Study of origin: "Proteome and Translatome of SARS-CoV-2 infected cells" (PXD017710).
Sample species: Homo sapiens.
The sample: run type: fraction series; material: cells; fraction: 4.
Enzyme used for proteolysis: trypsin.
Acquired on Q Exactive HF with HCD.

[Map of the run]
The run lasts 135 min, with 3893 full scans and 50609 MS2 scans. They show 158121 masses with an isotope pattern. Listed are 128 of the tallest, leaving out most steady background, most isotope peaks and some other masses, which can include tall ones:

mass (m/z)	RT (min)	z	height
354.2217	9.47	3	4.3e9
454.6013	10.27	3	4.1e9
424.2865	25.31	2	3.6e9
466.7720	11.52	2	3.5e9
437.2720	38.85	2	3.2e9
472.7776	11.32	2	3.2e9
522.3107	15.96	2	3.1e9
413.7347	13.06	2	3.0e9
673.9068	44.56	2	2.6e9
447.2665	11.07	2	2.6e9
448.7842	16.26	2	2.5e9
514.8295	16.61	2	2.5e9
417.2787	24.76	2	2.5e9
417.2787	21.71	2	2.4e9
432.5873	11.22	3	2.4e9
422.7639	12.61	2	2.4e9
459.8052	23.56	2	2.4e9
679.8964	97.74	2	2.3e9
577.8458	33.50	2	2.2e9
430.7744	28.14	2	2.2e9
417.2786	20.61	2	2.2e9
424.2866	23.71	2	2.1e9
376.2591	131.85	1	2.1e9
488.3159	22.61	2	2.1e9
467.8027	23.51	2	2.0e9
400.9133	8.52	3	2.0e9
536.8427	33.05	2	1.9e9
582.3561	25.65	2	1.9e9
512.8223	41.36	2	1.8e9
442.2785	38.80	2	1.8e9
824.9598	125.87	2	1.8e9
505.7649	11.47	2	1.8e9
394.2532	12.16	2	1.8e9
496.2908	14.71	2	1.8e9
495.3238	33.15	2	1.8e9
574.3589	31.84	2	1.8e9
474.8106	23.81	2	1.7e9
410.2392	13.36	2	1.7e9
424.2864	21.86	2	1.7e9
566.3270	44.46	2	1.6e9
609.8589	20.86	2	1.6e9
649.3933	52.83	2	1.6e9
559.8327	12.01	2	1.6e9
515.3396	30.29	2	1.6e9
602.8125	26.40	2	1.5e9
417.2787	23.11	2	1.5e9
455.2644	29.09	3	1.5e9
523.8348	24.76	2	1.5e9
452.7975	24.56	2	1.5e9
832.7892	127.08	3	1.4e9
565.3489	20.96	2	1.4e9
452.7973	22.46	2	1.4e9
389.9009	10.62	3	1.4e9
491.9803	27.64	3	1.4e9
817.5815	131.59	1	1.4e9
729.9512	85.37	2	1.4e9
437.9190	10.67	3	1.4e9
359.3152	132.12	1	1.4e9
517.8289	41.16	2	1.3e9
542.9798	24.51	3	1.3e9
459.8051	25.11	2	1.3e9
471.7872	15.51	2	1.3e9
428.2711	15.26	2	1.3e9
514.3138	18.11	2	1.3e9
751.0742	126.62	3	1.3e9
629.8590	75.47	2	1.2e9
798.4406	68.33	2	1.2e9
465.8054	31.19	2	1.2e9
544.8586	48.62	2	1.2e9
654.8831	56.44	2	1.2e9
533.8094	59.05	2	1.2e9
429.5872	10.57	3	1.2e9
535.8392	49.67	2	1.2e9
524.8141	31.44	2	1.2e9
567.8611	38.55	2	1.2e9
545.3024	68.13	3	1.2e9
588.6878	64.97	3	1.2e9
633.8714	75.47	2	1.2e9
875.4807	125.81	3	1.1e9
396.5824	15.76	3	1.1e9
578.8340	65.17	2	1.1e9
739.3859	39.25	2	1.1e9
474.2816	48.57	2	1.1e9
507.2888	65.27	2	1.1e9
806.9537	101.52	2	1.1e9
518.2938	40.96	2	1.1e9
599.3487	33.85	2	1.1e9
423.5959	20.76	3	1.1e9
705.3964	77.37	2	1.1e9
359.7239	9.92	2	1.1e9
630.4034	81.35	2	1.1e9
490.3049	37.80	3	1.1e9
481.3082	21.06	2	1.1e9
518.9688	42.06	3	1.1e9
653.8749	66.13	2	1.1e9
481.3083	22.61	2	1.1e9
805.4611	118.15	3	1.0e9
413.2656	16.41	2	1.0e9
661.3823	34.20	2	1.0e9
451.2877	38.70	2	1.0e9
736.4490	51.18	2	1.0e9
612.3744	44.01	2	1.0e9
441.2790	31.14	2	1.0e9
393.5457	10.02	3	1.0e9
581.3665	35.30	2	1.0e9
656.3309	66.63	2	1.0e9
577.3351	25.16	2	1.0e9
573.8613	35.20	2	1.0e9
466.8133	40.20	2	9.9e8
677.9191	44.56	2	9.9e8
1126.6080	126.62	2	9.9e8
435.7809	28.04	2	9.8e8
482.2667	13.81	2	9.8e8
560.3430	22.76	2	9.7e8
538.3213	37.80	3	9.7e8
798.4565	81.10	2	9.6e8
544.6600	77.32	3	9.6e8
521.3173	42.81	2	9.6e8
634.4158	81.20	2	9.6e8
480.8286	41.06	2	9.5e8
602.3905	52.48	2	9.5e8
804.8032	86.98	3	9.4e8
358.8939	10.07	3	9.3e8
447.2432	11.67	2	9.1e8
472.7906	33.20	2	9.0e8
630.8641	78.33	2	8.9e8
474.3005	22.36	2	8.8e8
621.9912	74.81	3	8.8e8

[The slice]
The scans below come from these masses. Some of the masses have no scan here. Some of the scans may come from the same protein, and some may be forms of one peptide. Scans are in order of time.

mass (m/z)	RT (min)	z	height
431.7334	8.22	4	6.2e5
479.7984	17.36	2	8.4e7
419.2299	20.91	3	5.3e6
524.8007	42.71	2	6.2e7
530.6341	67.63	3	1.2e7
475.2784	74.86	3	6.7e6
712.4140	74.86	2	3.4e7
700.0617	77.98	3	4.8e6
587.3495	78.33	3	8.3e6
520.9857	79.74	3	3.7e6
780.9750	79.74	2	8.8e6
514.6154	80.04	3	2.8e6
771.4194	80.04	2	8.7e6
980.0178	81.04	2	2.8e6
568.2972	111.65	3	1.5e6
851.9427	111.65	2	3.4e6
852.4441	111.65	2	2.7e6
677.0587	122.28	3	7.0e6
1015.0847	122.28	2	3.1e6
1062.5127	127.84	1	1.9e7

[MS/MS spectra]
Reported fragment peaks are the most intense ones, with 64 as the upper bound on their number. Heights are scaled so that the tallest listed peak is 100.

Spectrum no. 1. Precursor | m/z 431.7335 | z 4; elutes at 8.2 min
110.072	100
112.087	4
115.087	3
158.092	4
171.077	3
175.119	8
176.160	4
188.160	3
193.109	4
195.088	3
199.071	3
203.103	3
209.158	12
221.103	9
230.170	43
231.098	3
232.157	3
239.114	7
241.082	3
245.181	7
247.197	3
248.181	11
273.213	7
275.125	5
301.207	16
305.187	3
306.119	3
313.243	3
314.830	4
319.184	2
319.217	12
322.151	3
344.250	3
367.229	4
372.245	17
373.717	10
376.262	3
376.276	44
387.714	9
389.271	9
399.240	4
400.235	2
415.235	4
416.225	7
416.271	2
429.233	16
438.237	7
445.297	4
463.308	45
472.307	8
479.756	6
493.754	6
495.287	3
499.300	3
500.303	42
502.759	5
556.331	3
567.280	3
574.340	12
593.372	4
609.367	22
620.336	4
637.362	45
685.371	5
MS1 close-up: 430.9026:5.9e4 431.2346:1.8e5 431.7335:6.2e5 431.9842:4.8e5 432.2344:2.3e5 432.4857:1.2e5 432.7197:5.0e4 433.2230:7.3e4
Identified fragments: [(110.072, "immonium H"), (203.103, "int(TE-CO)"), (221.103, "int(HT-H2O)"), (230.170, "tag ion"), (231.098, "int(TE)"), (232.157, "y2++"), (239.114, "int(HT)"), (273.213, "a1"), (275.125, "int(HH)"), (301.207, "b1"), (319.184, "b4++"), (344.250, "a2"), (372.245, "b2"), (376.276, "y1"), (387.714, "b5++"), (416.225, "y5-H2O++"), (429.233, "b6-H2O++"), (438.237, "b6++"), (445.297, "y2-H2O"), (463.308, "y2"), (472.307, "a3"), (493.754, "b7-H2O++"), (500.303, "b3"), (502.759, "b7++"), (567.280, "b8++"), (574.340, "y3-NH3"), (609.367, "a4"), (620.336, "b4-NH3"), (637.362, "b4")]
Peptide call: [TMT6plex]-AAQHHTEEQSK[TMT6plex]
Reliability: 0.99
Other candidates: none close
Source protein: RNA-binding protein 28 (RBM28, Q9NW13)

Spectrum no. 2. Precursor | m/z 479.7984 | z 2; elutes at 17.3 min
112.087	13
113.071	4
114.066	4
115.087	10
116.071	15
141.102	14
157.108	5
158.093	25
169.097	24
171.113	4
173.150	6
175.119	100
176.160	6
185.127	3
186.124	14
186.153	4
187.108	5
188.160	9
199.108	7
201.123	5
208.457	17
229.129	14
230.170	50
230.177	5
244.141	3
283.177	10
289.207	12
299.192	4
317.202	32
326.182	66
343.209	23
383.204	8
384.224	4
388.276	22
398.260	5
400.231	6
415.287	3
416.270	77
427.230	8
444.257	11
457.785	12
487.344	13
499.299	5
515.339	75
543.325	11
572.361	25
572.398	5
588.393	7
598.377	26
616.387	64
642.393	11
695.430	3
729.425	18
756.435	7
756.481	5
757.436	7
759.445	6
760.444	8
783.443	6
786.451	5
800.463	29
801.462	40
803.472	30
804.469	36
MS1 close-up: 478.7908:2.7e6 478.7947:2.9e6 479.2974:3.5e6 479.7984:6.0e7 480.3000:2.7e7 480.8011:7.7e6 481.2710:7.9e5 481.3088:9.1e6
Identified fragments: [(112.087, "immonium R-NH3"), (141.102, "int(PA-CO)"), (157.108, "y1-H2O"), (158.093, "y1-NH3"), (169.097, "int(PA)"), (171.113, "int(TP-CO)"), (175.119, "y1"), (199.108, "int(TP)"), (201.123, "int(VT)"), (229.129, "y2-NH3"), (230.170, "tag ion"), (289.207, "a1"), (317.202, "b1"), (326.182, "y3-NH3"), (343.209, "y3"), (388.276, "a2"), (398.260, "b2-H2O"), (416.270, "b2"), (427.230, "y4-NH3"), (444.257, "y4"), (487.344, "a3"), (515.339, "b3"), (543.325, "y5"), (588.393, "a4"), (598.377, "b4-H2O"), (616.387, "b4"), (642.393, "y6"), (695.430, "b5-H2O")]
Peptide call: [TMT6plex]-SVVTPAR
Reliability: 0.99
Other candidates: none close
Source protein: Acyl-protein thioesterase 2 (LYPLA2, O95372) (or a close relative)

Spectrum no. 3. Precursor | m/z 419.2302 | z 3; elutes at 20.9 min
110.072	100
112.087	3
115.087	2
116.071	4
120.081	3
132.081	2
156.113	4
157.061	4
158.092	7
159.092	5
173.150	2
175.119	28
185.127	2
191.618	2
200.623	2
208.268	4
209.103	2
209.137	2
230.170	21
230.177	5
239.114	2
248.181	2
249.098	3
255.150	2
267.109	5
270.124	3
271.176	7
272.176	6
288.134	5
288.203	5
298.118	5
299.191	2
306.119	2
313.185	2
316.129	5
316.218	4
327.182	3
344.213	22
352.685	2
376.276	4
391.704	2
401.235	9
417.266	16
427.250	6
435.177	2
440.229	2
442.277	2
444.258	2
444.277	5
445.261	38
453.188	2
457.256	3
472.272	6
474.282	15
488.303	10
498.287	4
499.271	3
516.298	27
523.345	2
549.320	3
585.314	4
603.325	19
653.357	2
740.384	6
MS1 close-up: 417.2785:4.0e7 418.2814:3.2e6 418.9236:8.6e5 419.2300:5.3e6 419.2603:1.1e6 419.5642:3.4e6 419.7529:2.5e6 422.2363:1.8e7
Identified fragments: [(110.072, "immonium H"), (112.087, "immonium R-NH3"), (158.092, "y1-NH3"), (159.092, "immonium W"), (175.119, "y1"), (209.103, "int(AH)"), (230.170, "tag ion"), (239.114, "int(HE-CO)"), (249.098, "int(HE-H2O)"), (267.109, "int(HE)"), (271.176, "y2-NH3"), (288.134, "int(EW-CO)"), (288.203, "y2"), (298.118, "int(EW-H2O)"), (316.129, "int(EW)"), (316.218, "a1"), (327.182, "b4++"), (344.213, "b1"), (391.704, "b5++"), (417.266, "a2"), (427.250, "b2-H2O"), (435.177, "int(HEW-H2O)"), (445.261, "b2"), (453.188, "int(HEW)"), (457.256, "y3-NH3"), (474.282, "y3"), (488.303, "a3"), (498.287, "b3-H2O"), (499.271, "b3-NH3"), (516.298, "b3"), (585.314, "y4-H2O"), (603.325, "y4"), (653.357, "b4"), (740.384, "y5")]
Peptide call: [TMT6plex]-NTAHEWIR
Reliability: 0.99
Other candidates: none close
Source protein: Protein FAM114A2 (FAM114A2, Q9NRY5)

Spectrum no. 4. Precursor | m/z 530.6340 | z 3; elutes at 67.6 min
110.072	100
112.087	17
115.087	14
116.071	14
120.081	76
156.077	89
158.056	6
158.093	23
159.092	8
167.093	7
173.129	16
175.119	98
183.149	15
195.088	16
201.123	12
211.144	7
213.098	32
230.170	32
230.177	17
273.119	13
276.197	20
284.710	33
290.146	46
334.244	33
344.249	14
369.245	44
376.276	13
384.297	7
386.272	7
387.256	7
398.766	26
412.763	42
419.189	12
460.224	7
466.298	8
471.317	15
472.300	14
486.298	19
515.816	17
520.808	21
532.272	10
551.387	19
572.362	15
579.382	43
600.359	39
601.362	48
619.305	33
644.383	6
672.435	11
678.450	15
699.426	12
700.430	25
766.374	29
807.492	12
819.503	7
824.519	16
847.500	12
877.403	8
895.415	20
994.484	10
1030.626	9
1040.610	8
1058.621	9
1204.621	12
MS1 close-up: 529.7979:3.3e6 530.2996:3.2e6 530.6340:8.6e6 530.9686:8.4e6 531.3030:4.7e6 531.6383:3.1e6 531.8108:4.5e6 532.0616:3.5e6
Identified fragments: [(112.087, "immonium R-NH3"), (120.081, "immonium F"), (158.093, "y1-NH3"), (173.129, "int(SL-CO)"), (175.119, "y1"), (183.149, "int(PI-CO)"), (201.123, "int(SL)"), (211.144, "int(PI)"), (230.170, "tag ion"), (273.119, "y2-NH3"), (290.146, "y2"), (386.272, "b1"), (412.763, "b5++"), (419.189, "y3"), (466.298, "b2-NH3"), (486.298, "b6++"), (520.808, "b7-H2O++"), (532.272, "y4"), (579.382, "b3-NH3"), (619.305, "y5"), (678.450, "b4-NH3"), (766.374, "y6"), (807.492, "b5-NH3"), (824.519, "b5"), (877.403, "y7-H2O"), (895.415, "y7"), (994.484, "y8"), (1030.626, "a7"), (1040.610, "b7-H2O"), (1058.621, "b7"), (1204.621, "y10")]
Peptide call: [TMT6plex]-RPIVEFSLEDR
Reliability: 0.99
Other candidates: none close
Source protein: RNA-binding protein 28 (RBM28, Q9NW13)

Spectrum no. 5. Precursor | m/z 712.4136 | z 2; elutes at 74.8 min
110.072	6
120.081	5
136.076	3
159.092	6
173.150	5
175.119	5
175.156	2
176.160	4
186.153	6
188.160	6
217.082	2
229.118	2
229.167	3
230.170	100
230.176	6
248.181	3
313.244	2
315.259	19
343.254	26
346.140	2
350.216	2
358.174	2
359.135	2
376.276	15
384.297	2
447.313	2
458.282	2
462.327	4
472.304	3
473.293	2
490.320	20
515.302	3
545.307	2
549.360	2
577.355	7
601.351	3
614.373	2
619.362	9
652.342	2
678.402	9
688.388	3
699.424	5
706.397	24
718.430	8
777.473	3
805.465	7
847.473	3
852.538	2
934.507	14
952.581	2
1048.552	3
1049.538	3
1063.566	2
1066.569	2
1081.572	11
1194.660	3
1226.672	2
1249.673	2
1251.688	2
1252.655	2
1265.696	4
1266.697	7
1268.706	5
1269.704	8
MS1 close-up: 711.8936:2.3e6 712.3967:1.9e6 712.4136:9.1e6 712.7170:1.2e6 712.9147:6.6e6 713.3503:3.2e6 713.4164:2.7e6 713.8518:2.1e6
Identified fragments: [(120.081, "immonium F"), (217.082, "int(SE)"), (229.118, "int(EV)"), (230.170, "tag ion"), (315.259, "a1"), (343.254, "b1"), (376.276, "y1"), (462.327, "a2"), (473.293, "y2-NH3"), (490.320, "b2"), (549.360, "a3"), (577.355, "b3"), (601.351, "y3-H2O"), (619.362, "y3"), (678.402, "a4"), (688.388, "b4-H2O"), (706.397, "b4"), (718.430, "y4"), (777.473, "a5"), (805.465, "b5"), (847.473, "y5"), (934.507, "b6"), (1048.552, "b7"), (1063.566, "y7-H2O"), (1081.572, "y7")]
Peptide call: [TMT6plex]-LFSEVENK[TMT6plex]
Reliability: 0.99
Other candidates: none close
Source protein: Insulin-degrading enzyme (IDE, P14735)

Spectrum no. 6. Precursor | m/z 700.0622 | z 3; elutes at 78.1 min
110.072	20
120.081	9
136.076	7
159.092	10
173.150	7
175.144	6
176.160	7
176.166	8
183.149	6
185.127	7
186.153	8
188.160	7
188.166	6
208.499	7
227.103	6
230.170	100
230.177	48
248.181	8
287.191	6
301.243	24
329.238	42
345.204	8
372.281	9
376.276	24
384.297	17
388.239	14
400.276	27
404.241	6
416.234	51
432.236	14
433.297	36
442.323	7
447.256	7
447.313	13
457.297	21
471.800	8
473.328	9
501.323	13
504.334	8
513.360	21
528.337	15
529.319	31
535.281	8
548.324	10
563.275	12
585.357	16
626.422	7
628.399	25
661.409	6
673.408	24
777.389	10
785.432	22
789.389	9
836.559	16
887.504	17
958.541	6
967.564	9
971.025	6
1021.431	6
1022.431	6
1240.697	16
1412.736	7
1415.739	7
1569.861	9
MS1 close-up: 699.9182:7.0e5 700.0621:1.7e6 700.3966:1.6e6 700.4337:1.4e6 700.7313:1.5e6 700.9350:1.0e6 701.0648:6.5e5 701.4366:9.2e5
Identified fragments: [(159.092, "immonium W"), (230.170, "tag ion"), (287.191, "b1"), (376.276, "y1"), (388.239, "a2"), (416.234, "b2"), (447.313, "y2"), (471.800, "y6++"), (501.323, "a3"), (529.319, "b3"), (673.408, "y4"), (785.432, "y11++"), (1569.861, "y11")]
Peptide call: [TMT6plex]-GEIPWSQELRPEAK[TMT6plex]
Reliability: 0.99
Other candidates: none close
Source protein: 3-phosphoinositide-dependent protein kinase 1 (PDPK1, O15530)

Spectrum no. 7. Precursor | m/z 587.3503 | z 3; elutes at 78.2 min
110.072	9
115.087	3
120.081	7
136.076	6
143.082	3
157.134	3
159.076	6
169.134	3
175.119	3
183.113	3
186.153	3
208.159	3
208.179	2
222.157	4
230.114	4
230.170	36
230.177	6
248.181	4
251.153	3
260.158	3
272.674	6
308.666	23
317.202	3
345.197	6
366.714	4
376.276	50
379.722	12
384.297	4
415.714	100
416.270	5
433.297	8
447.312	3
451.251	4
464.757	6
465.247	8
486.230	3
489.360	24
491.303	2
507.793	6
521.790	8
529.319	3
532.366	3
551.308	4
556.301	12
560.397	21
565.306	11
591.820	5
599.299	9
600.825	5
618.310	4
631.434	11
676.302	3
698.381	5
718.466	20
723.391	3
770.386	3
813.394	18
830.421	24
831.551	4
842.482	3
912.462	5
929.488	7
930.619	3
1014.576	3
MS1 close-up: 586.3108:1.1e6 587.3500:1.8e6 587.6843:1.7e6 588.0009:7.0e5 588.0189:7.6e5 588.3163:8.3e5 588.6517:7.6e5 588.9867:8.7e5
Identified fragments: [(115.087, "int(AA-CO)"), (143.082, "int(AA)"), (159.076, "int(SA)"), (230.114, "int(SAA)"), (230.170, "tag ion"), (251.153, "b2++"), (308.666, "b3++"), (317.202, "a1"), (345.197, "b1"), (376.276, "y1"), (415.714, "b5++"), (465.247, "b6++"), (486.230, "int(RDVD)"), (489.360, "y2"), (521.790, "b7++"), (556.301, "b8-H2O++"), (560.397, "y3"), (565.306, "b8++"), (591.820, "b9-H2O++"), (599.299, "b3-NH3"), (600.825, "b9++"), (631.434, "y4"), (718.466, "y5"), (813.394, "b5-NH3"), (830.421, "b5"), (831.551, "y6"), (912.462, "b6-NH3"), (929.488, "b6"), (930.619, "y7")]
Peptide call: [TMT6plex]-DRDVDVLSAALK[TMT6plex]
Reliability: 0.99
Other candidates: none close
Source protein: Mitochondrial potassium channel (CCDC51, Q96ER9)

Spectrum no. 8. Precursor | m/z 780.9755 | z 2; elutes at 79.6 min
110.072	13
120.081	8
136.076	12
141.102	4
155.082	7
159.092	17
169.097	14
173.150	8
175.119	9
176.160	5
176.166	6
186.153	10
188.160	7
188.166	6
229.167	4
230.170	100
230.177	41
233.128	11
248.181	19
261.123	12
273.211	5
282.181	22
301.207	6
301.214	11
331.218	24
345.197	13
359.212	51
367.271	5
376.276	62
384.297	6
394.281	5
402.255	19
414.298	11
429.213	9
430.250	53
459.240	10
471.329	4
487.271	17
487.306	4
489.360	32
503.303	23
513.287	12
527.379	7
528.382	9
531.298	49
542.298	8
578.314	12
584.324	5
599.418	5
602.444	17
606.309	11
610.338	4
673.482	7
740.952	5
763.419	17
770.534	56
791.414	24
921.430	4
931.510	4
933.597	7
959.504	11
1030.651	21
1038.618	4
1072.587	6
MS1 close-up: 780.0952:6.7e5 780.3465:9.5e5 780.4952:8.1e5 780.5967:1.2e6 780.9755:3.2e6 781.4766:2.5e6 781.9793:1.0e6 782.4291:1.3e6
Identified fragments: [(136.076, "immonium Y"), (141.102, "int(PA-CO)"), (169.097, "int(PA)"), (230.170, "tag ion"), (233.128, "int(PY-CO)"), (261.123, "int(PY)"), (282.181, "int(PAL)"), (331.218, "a1"), (359.212, "b1"), (376.276, "y1"), (402.255, "a2"), (429.213, "int(PYPA)"), (430.250, "b2"), (489.360, "y2"), (503.303, "a3"), (513.287, "b3-H2O"), (531.298, "b3"), (542.298, "int(PYPAL)"), (602.444, "y3"), (610.338, "b4-H2O"), (673.482, "y4"), (763.419, "a5"), (770.534, "y5"), (791.414, "b5"), (931.510, "a7"), (933.597, "y6"), (959.504, "b7"), (1030.651, "y7"), (1072.587, "b8")]
Peptide call: [TMT6plex]-EATPYPALIK[TMT6plex]
Reliability: 0.99
Other candidates: none close
Source protein: Insulin-degrading enzyme (IDE, P14735)

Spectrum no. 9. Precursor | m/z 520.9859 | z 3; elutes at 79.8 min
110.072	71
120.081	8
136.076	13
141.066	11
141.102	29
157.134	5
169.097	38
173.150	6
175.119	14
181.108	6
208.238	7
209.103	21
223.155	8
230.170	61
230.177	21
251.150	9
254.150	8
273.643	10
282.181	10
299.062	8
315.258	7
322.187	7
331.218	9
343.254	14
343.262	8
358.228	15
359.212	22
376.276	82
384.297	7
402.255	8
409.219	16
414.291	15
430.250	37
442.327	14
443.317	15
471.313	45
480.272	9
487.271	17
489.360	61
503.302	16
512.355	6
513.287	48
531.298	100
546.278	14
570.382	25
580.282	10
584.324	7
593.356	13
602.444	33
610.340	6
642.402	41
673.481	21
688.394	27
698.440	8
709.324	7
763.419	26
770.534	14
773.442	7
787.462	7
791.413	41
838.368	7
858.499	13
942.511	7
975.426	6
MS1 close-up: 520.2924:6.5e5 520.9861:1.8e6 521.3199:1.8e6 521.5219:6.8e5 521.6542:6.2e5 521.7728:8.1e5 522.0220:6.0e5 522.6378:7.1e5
The same neutral mass as scan 8, at another charge and at about the same time. Recurring here: that scan's b2, b3, b5, y1, y2, y3, y4 and y5.
Identified fragments: [(136.076, "immonium Y"), (141.102, "int(PA-CO)"), (169.097, "int(PA)"), (230.170, "tag ion"), (282.181, "int(PAL)"), (331.218, "a1"), (359.212, "b1"), (376.276, "y1"), (402.255, "a2"), (430.250, "b2"), (489.360, "y2"), (503.302, "a3"), (513.287, "b3-H2O"), (531.298, "b3"), (593.356, "y9-NH3++"), (602.444, "y3"), (610.340, "b4-H2O"), (673.481, "y4"), (763.419, "a5"), (770.534, "y5"), (791.413, "b5")]
Peptide call: [TMT6plex]-EATPYPALIK[TMT6plex]
Reliability: 0.99
Other candidates: none close
Source protein: Insulin-degrading enzyme (IDE, P14735)
Another precursor seems to contribute: [TMT6plex]-LALDMEIHAYR [z=3] - y1 175.119, y3 409.219, b2 414.291, y4 546.278, b4 642.402, b5 773.442

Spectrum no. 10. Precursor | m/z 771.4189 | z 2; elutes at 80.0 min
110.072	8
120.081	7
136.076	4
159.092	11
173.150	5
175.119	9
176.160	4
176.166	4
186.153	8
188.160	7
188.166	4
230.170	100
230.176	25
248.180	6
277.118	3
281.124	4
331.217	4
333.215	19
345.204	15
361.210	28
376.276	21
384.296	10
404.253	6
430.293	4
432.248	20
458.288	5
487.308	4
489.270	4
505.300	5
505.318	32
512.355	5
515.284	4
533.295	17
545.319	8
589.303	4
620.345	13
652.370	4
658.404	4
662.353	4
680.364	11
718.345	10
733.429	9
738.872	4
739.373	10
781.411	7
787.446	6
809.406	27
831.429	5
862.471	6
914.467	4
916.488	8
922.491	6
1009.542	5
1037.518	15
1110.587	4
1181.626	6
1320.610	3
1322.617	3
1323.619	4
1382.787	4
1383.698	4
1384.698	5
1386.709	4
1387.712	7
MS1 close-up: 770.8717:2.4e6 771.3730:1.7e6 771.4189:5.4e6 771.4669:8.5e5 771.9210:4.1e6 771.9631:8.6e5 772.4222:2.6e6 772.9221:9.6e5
Identified fragments: [(120.081, "immonium F"), (230.170, "tag ion"), (277.118, "int(FE)"), (333.215, "a1"), (361.210, "b1"), (376.276, "y1"), (404.253, "a2"), (432.248, "b2"), (487.308, "y2-H2O"), (505.300, "a3"), (505.318, "y2"), (515.284, "b3-H2O"), (533.295, "b3"), (620.345, "y3"), (652.370, "a4"), (662.353, "b4-H2O"), (680.364, "b4"), (733.429, "y4"), (781.411, "a5"), (809.406, "b5"), (862.471, "y5"), (922.491, "b6"), (1009.542, "y6"), (1037.518, "b7"), (1110.587, "y7"), (1181.626, "y8")]
Peptide call: [TMT6plex]-MATFEIDEK[TMT6plex]
Reliability: 0.99
Other candidates: none close
Source protein: Insulin-degrading enzyme (IDE, P14735)

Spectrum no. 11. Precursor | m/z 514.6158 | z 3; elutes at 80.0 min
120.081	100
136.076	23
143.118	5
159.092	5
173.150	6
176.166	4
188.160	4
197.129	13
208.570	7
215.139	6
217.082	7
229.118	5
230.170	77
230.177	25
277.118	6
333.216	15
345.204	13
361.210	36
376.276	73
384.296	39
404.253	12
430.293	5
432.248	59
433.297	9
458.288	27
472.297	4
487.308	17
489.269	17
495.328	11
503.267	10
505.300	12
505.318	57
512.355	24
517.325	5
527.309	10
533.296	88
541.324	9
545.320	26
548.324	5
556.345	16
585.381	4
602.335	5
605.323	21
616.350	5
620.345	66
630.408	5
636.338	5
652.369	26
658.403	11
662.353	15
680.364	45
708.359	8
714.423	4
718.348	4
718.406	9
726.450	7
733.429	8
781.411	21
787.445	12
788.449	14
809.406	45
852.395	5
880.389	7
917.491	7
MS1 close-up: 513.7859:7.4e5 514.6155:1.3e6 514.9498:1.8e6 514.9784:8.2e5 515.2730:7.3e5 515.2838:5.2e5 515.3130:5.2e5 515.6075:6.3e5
Same neutral mass as scan 10, in a different charge state and at about the same time. The peaks in common include scan 10's b2, b3, b4, b5, y1, y2, y3 and y4.
Identified fragments: [(120.081, "immonium F"), (229.118, "int(ID)"), (230.170, "tag ion"), (277.118, "int(FE)"), (333.216, "a1"), (361.210, "b1"), (376.276, "y1"), (404.253, "a2"), (432.248, "b2"), (487.308, "y2-H2O"), (505.300, "a3"), (505.318, "y2"), (533.296, "b3"), (602.335, "y3-H2O"), (620.345, "y3"), (652.369, "a4"), (662.353, "b4-H2O"), (680.364, "b4"), (733.429, "y4"), (781.411, "a5"), (809.406, "b5")]
Peptide call: [TMT6plex]-MATFEIDEK[TMT6plex]
Reliability: 0.99
Other candidates: none close
Source protein: Insulin-degrading enzyme (IDE, P14735)

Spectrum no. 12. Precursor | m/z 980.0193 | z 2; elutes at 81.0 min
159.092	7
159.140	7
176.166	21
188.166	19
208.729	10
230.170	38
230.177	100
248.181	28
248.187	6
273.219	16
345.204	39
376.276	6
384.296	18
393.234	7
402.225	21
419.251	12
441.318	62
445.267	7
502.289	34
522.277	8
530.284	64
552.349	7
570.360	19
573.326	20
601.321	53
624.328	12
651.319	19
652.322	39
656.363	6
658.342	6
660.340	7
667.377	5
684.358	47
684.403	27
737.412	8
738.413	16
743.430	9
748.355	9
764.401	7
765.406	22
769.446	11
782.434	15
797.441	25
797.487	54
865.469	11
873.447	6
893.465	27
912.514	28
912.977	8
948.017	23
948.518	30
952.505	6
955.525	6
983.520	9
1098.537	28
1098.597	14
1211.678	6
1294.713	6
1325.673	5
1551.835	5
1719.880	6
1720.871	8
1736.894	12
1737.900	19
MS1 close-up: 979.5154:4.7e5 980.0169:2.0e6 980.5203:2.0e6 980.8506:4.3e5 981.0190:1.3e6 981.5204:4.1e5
Identified fragments: no ion series assigned
Peptide call: no reliable match

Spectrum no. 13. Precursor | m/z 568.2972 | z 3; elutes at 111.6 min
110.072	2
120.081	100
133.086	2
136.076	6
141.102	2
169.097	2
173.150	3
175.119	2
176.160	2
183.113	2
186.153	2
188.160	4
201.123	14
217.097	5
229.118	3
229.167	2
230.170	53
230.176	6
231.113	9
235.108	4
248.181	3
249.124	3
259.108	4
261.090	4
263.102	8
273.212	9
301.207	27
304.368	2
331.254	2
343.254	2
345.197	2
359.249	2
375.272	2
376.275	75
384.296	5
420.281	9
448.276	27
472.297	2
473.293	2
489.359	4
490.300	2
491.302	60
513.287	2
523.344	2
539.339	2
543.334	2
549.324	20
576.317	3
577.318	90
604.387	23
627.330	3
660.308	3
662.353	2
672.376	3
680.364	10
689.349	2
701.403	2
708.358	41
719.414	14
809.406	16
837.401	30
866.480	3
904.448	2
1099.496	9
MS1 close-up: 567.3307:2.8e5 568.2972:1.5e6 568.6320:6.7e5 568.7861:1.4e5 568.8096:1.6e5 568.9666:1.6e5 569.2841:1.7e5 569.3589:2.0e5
Identified fragments: [(120.081, "immonium F"), (201.123, "int(DL-CO)"), (229.118, "int(DL)"), (230.170, "tag ion"), (235.108, "int(FD-CO)"), (261.090, "int(EM)"), (263.102, "int(FD)"), (273.212, "a1"), (301.207, "b1"), (359.249, "y1-NH3"), (376.275, "y1"), (420.281, "a2"), (448.276, "b2"), (473.293, "y2-H2O"), (491.302, "y2"), (549.324, "a3"), (577.318, "b3"), (604.387, "y3"), (680.364, "a4"), (701.403, "y4-H2O"), (708.358, "b4"), (719.414, "y4"), (809.406, "a5"), (837.401, "b5"), (866.480, "y5"), (1099.496, "b7")]
Peptide call: [TMT6plex]-AFEMEFDLDK[TMT6plex]
Reliability: 0.99
Other candidates: none close
Source protein: F-actin-uncapping protein LRRC16A (CARMIL1, Q5VZK9)

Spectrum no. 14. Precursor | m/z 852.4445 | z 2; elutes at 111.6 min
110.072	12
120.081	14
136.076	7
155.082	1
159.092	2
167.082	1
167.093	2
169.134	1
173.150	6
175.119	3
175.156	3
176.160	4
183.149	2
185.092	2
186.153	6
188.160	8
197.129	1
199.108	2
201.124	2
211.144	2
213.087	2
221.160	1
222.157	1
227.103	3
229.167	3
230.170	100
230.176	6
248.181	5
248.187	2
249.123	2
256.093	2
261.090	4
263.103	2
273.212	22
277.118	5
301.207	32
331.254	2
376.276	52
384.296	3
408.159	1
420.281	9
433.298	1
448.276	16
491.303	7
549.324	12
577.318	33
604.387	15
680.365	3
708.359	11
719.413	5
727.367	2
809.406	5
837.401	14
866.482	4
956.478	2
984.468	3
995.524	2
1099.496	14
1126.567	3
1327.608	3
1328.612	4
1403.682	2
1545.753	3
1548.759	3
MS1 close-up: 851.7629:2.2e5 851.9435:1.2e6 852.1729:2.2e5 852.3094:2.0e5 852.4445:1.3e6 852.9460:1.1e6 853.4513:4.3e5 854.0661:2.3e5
Identified fragments: [(120.081, "immonium F"), (230.170, "tag ion"), (249.123, "int(FE-CO)"), (261.090, "int(EM)"), (263.103, "int(FD)"), (273.212, "a1"), (277.118, "int(FE)"), (301.207, "b1"), (376.276, "y1"), (408.159, "int(FEM)"), (420.281, "a2"), (448.276, "b2"), (491.303, "y2"), (549.324, "a3"), (577.318, "b3"), (604.387, "y3"), (680.365, "a4"), (708.359, "b4"), (719.413, "y4"), (809.406, "a5"), (837.401, "b5"), (866.482, "y5"), (956.478, "a6"), (984.468, "b6"), (995.524, "y6"), (1099.496, "b7"), (1126.567, "y7"), (1327.608, "b9"), (1328.612, "b9 M+1")]
Peptide call: [TMT6plex]-AFEMEFDLDK[TMT6plex] isolated at M+1
Reliability: 0.99
Other candidates: none close
Source protein: F-actin-uncapping protein LRRC16A (CARMIL1, Q5VZK9)

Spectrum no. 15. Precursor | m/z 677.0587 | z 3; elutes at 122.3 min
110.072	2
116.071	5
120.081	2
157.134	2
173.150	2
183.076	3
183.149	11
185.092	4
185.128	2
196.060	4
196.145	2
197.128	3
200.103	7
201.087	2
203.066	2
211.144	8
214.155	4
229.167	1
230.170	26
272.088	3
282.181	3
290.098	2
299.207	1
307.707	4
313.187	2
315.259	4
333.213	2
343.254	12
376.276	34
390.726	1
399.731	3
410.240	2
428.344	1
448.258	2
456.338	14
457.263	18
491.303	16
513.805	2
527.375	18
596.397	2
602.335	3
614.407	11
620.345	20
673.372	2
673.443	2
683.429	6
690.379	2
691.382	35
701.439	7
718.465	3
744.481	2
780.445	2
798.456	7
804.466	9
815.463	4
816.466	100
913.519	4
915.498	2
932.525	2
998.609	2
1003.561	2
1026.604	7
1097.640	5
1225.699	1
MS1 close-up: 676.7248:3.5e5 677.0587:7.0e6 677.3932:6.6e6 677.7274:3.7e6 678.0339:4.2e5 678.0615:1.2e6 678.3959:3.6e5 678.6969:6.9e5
Identified fragments: [(157.134, "int(LA-CO)"), (183.076, "int(AE-H2O)"), (183.149, "int(PL-CO)"), (185.128, "int(LA)"), (200.103, "int(AQ)"), (201.087, "int(AE)"), (203.066, "int(SD)"), (211.144, "int(PL)"), (230.170, "tag ion"), (272.088, "int(SSD-H2O)"), (282.181, "int(PLA)"), (290.098, "int(SSD)"), (313.187, "int(LAQ)"), (315.259, "a1"), (343.254, "b1"), (376.276, "y1"), (410.240, "int(PLAQ)"), (428.344, "a2"), (456.338, "b2"), (491.303, "y2"), (527.375, "b3"), (596.397, "b4-H2O"), (602.335, "y3-H2O"), (614.407, "b4"), (620.345, "y3"), (673.372, "y4-H2O"), (673.443, "a5"), (683.429, "b5-H2O"), (691.382, "y4"), (701.439, "b5"), (798.456, "b6-H2O"), (804.466, "y5"), (816.466, "b6"), (913.519, "b7"), (915.498, "y6-NH3"), (932.525, "y6"), (998.609, "a8"), (1003.561, "y7"), (1026.604, "b8"), (1097.640, "b9"), (1225.699, "b10")]
Peptide call: [TMT6plex]-LLASSDPLAQIAEDK[TMT6plex]
Reliability: 0.99
Other candidates: none close
Source protein: Mannose-6-phosphate isomerase (MPI, P34949)

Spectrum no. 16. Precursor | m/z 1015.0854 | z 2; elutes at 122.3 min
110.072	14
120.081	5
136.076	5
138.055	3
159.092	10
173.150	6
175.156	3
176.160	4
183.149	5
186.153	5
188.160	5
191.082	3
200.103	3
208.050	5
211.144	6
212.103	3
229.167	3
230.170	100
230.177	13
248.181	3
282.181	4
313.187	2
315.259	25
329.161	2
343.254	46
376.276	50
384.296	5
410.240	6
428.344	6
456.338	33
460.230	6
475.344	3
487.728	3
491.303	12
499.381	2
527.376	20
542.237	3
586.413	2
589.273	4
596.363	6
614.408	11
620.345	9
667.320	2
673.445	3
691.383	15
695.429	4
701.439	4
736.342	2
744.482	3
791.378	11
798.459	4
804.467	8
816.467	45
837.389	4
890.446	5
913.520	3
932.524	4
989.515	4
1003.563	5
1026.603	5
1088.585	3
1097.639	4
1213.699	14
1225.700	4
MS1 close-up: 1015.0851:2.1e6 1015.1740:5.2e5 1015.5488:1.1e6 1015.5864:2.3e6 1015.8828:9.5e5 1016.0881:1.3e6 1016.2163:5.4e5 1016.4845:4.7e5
The same neutral mass as scan 15, in a different charge state and at about the same time. Shared peaks include scan 15's b10, y1, y2, y3, y4, y5, y6 and y7.
Identified fragments: [(183.149, "int(PL-CO)"), (200.103, "int(AQ)"), (211.144, "int(PL)"), (230.170, "tag ion"), (282.181, "int(PLA)"), (313.187, "int(LAQ)"), (315.259, "a1"), (343.254, "b1"), (376.276, "y1"), (410.240, "int(PLAQ)"), (428.344, "a2"), (456.338, "b2"), (491.303, "y2"), (499.381, "a3"), (527.376, "b3"), (586.413, "a4"), (614.408, "b4"), (620.345, "y3"), (673.445, "a5"), (691.383, "y4"), (701.439, "b5"), (798.459, "b6-H2O"), (804.467, "y5"), (816.467, "b6"), (913.520, "b7"), (932.524, "y6"), (1003.563, "y7"), (1026.603, "b8"), (1097.639, "b9"), (1213.699, "y9"), (1225.700, "b10")]
Peptide call: [TMT6plex]-LLASSDPLAQIAEDK[TMT6plex]
Reliability: 0.99
Other candidates: none close
Source protein: Mannose-6-phosphate isomerase (MPI, P34949)

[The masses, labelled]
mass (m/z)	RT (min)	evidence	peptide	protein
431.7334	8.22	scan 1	[TMT6plex]-AAQHHTEEQSK[TMT6plex]	RBM28
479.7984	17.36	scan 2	[TMT6plex]-SVVTPAR	LYPLA2 (or a close relative)
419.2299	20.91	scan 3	[TMT6plex]-NTAHEWIR	FAM114A2
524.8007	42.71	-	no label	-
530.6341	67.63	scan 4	[TMT6plex]-RPIVEFSLEDR	RBM28
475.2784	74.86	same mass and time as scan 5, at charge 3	[TMT6plex]-LFSEVENK[TMT6plex]	IDE
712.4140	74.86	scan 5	[TMT6plex]-LFSEVENK[TMT6plex]	IDE
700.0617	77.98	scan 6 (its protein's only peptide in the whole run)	[TMT6plex]-GEIPWSQELRPEAK[TMT6plex]	PDPK1 (rests on one peptide)
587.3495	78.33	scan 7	[TMT6plex]-DRDVDVLSAALK[TMT6plex]	CCDC51
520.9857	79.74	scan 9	[TMT6plex]-EATPYPALIK[TMT6plex]	IDE
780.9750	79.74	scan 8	[TMT6plex]-EATPYPALIK[TMT6plex]	IDE
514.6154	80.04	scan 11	[TMT6plex]-MATFEIDEK[TMT6plex]	IDE
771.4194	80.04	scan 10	[TMT6plex]-MATFEIDEK[TMT6plex]	IDE
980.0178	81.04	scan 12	no label	-
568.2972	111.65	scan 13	[TMT6plex]-AFEMEFDLDK[TMT6plex]	CARMIL1
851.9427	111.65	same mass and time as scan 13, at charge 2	[TMT6plex]-AFEMEFDLDK[TMT6plex]	CARMIL1
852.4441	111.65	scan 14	[TMT6plex]-AFEMEFDLDK[TMT6plex] isolated at M+1	CARMIL1
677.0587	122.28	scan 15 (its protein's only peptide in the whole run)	[TMT6plex]-LLASSDPLAQIAEDK[TMT6plex]	MPI (rests on one peptide)
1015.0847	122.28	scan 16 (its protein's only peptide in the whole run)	[TMT6plex]-LLASSDPLAQIAEDK[TMT6plex]	MPI (rests on one peptide)
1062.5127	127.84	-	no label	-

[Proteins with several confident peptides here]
- Scans 1 and 4: 2 peptides of RNA-binding protein 28 (RBM28, Q9NW13). These scans cover residues 572-582 and 623-633 of its 759 residues.
- Scans 5, 8, 9, 10 and 11: 3 peptides of Insulin-degrading enzyme (IDE, P14735). These scans cover residues 274-281, 543-552 and 649-657 of its 1019 residues.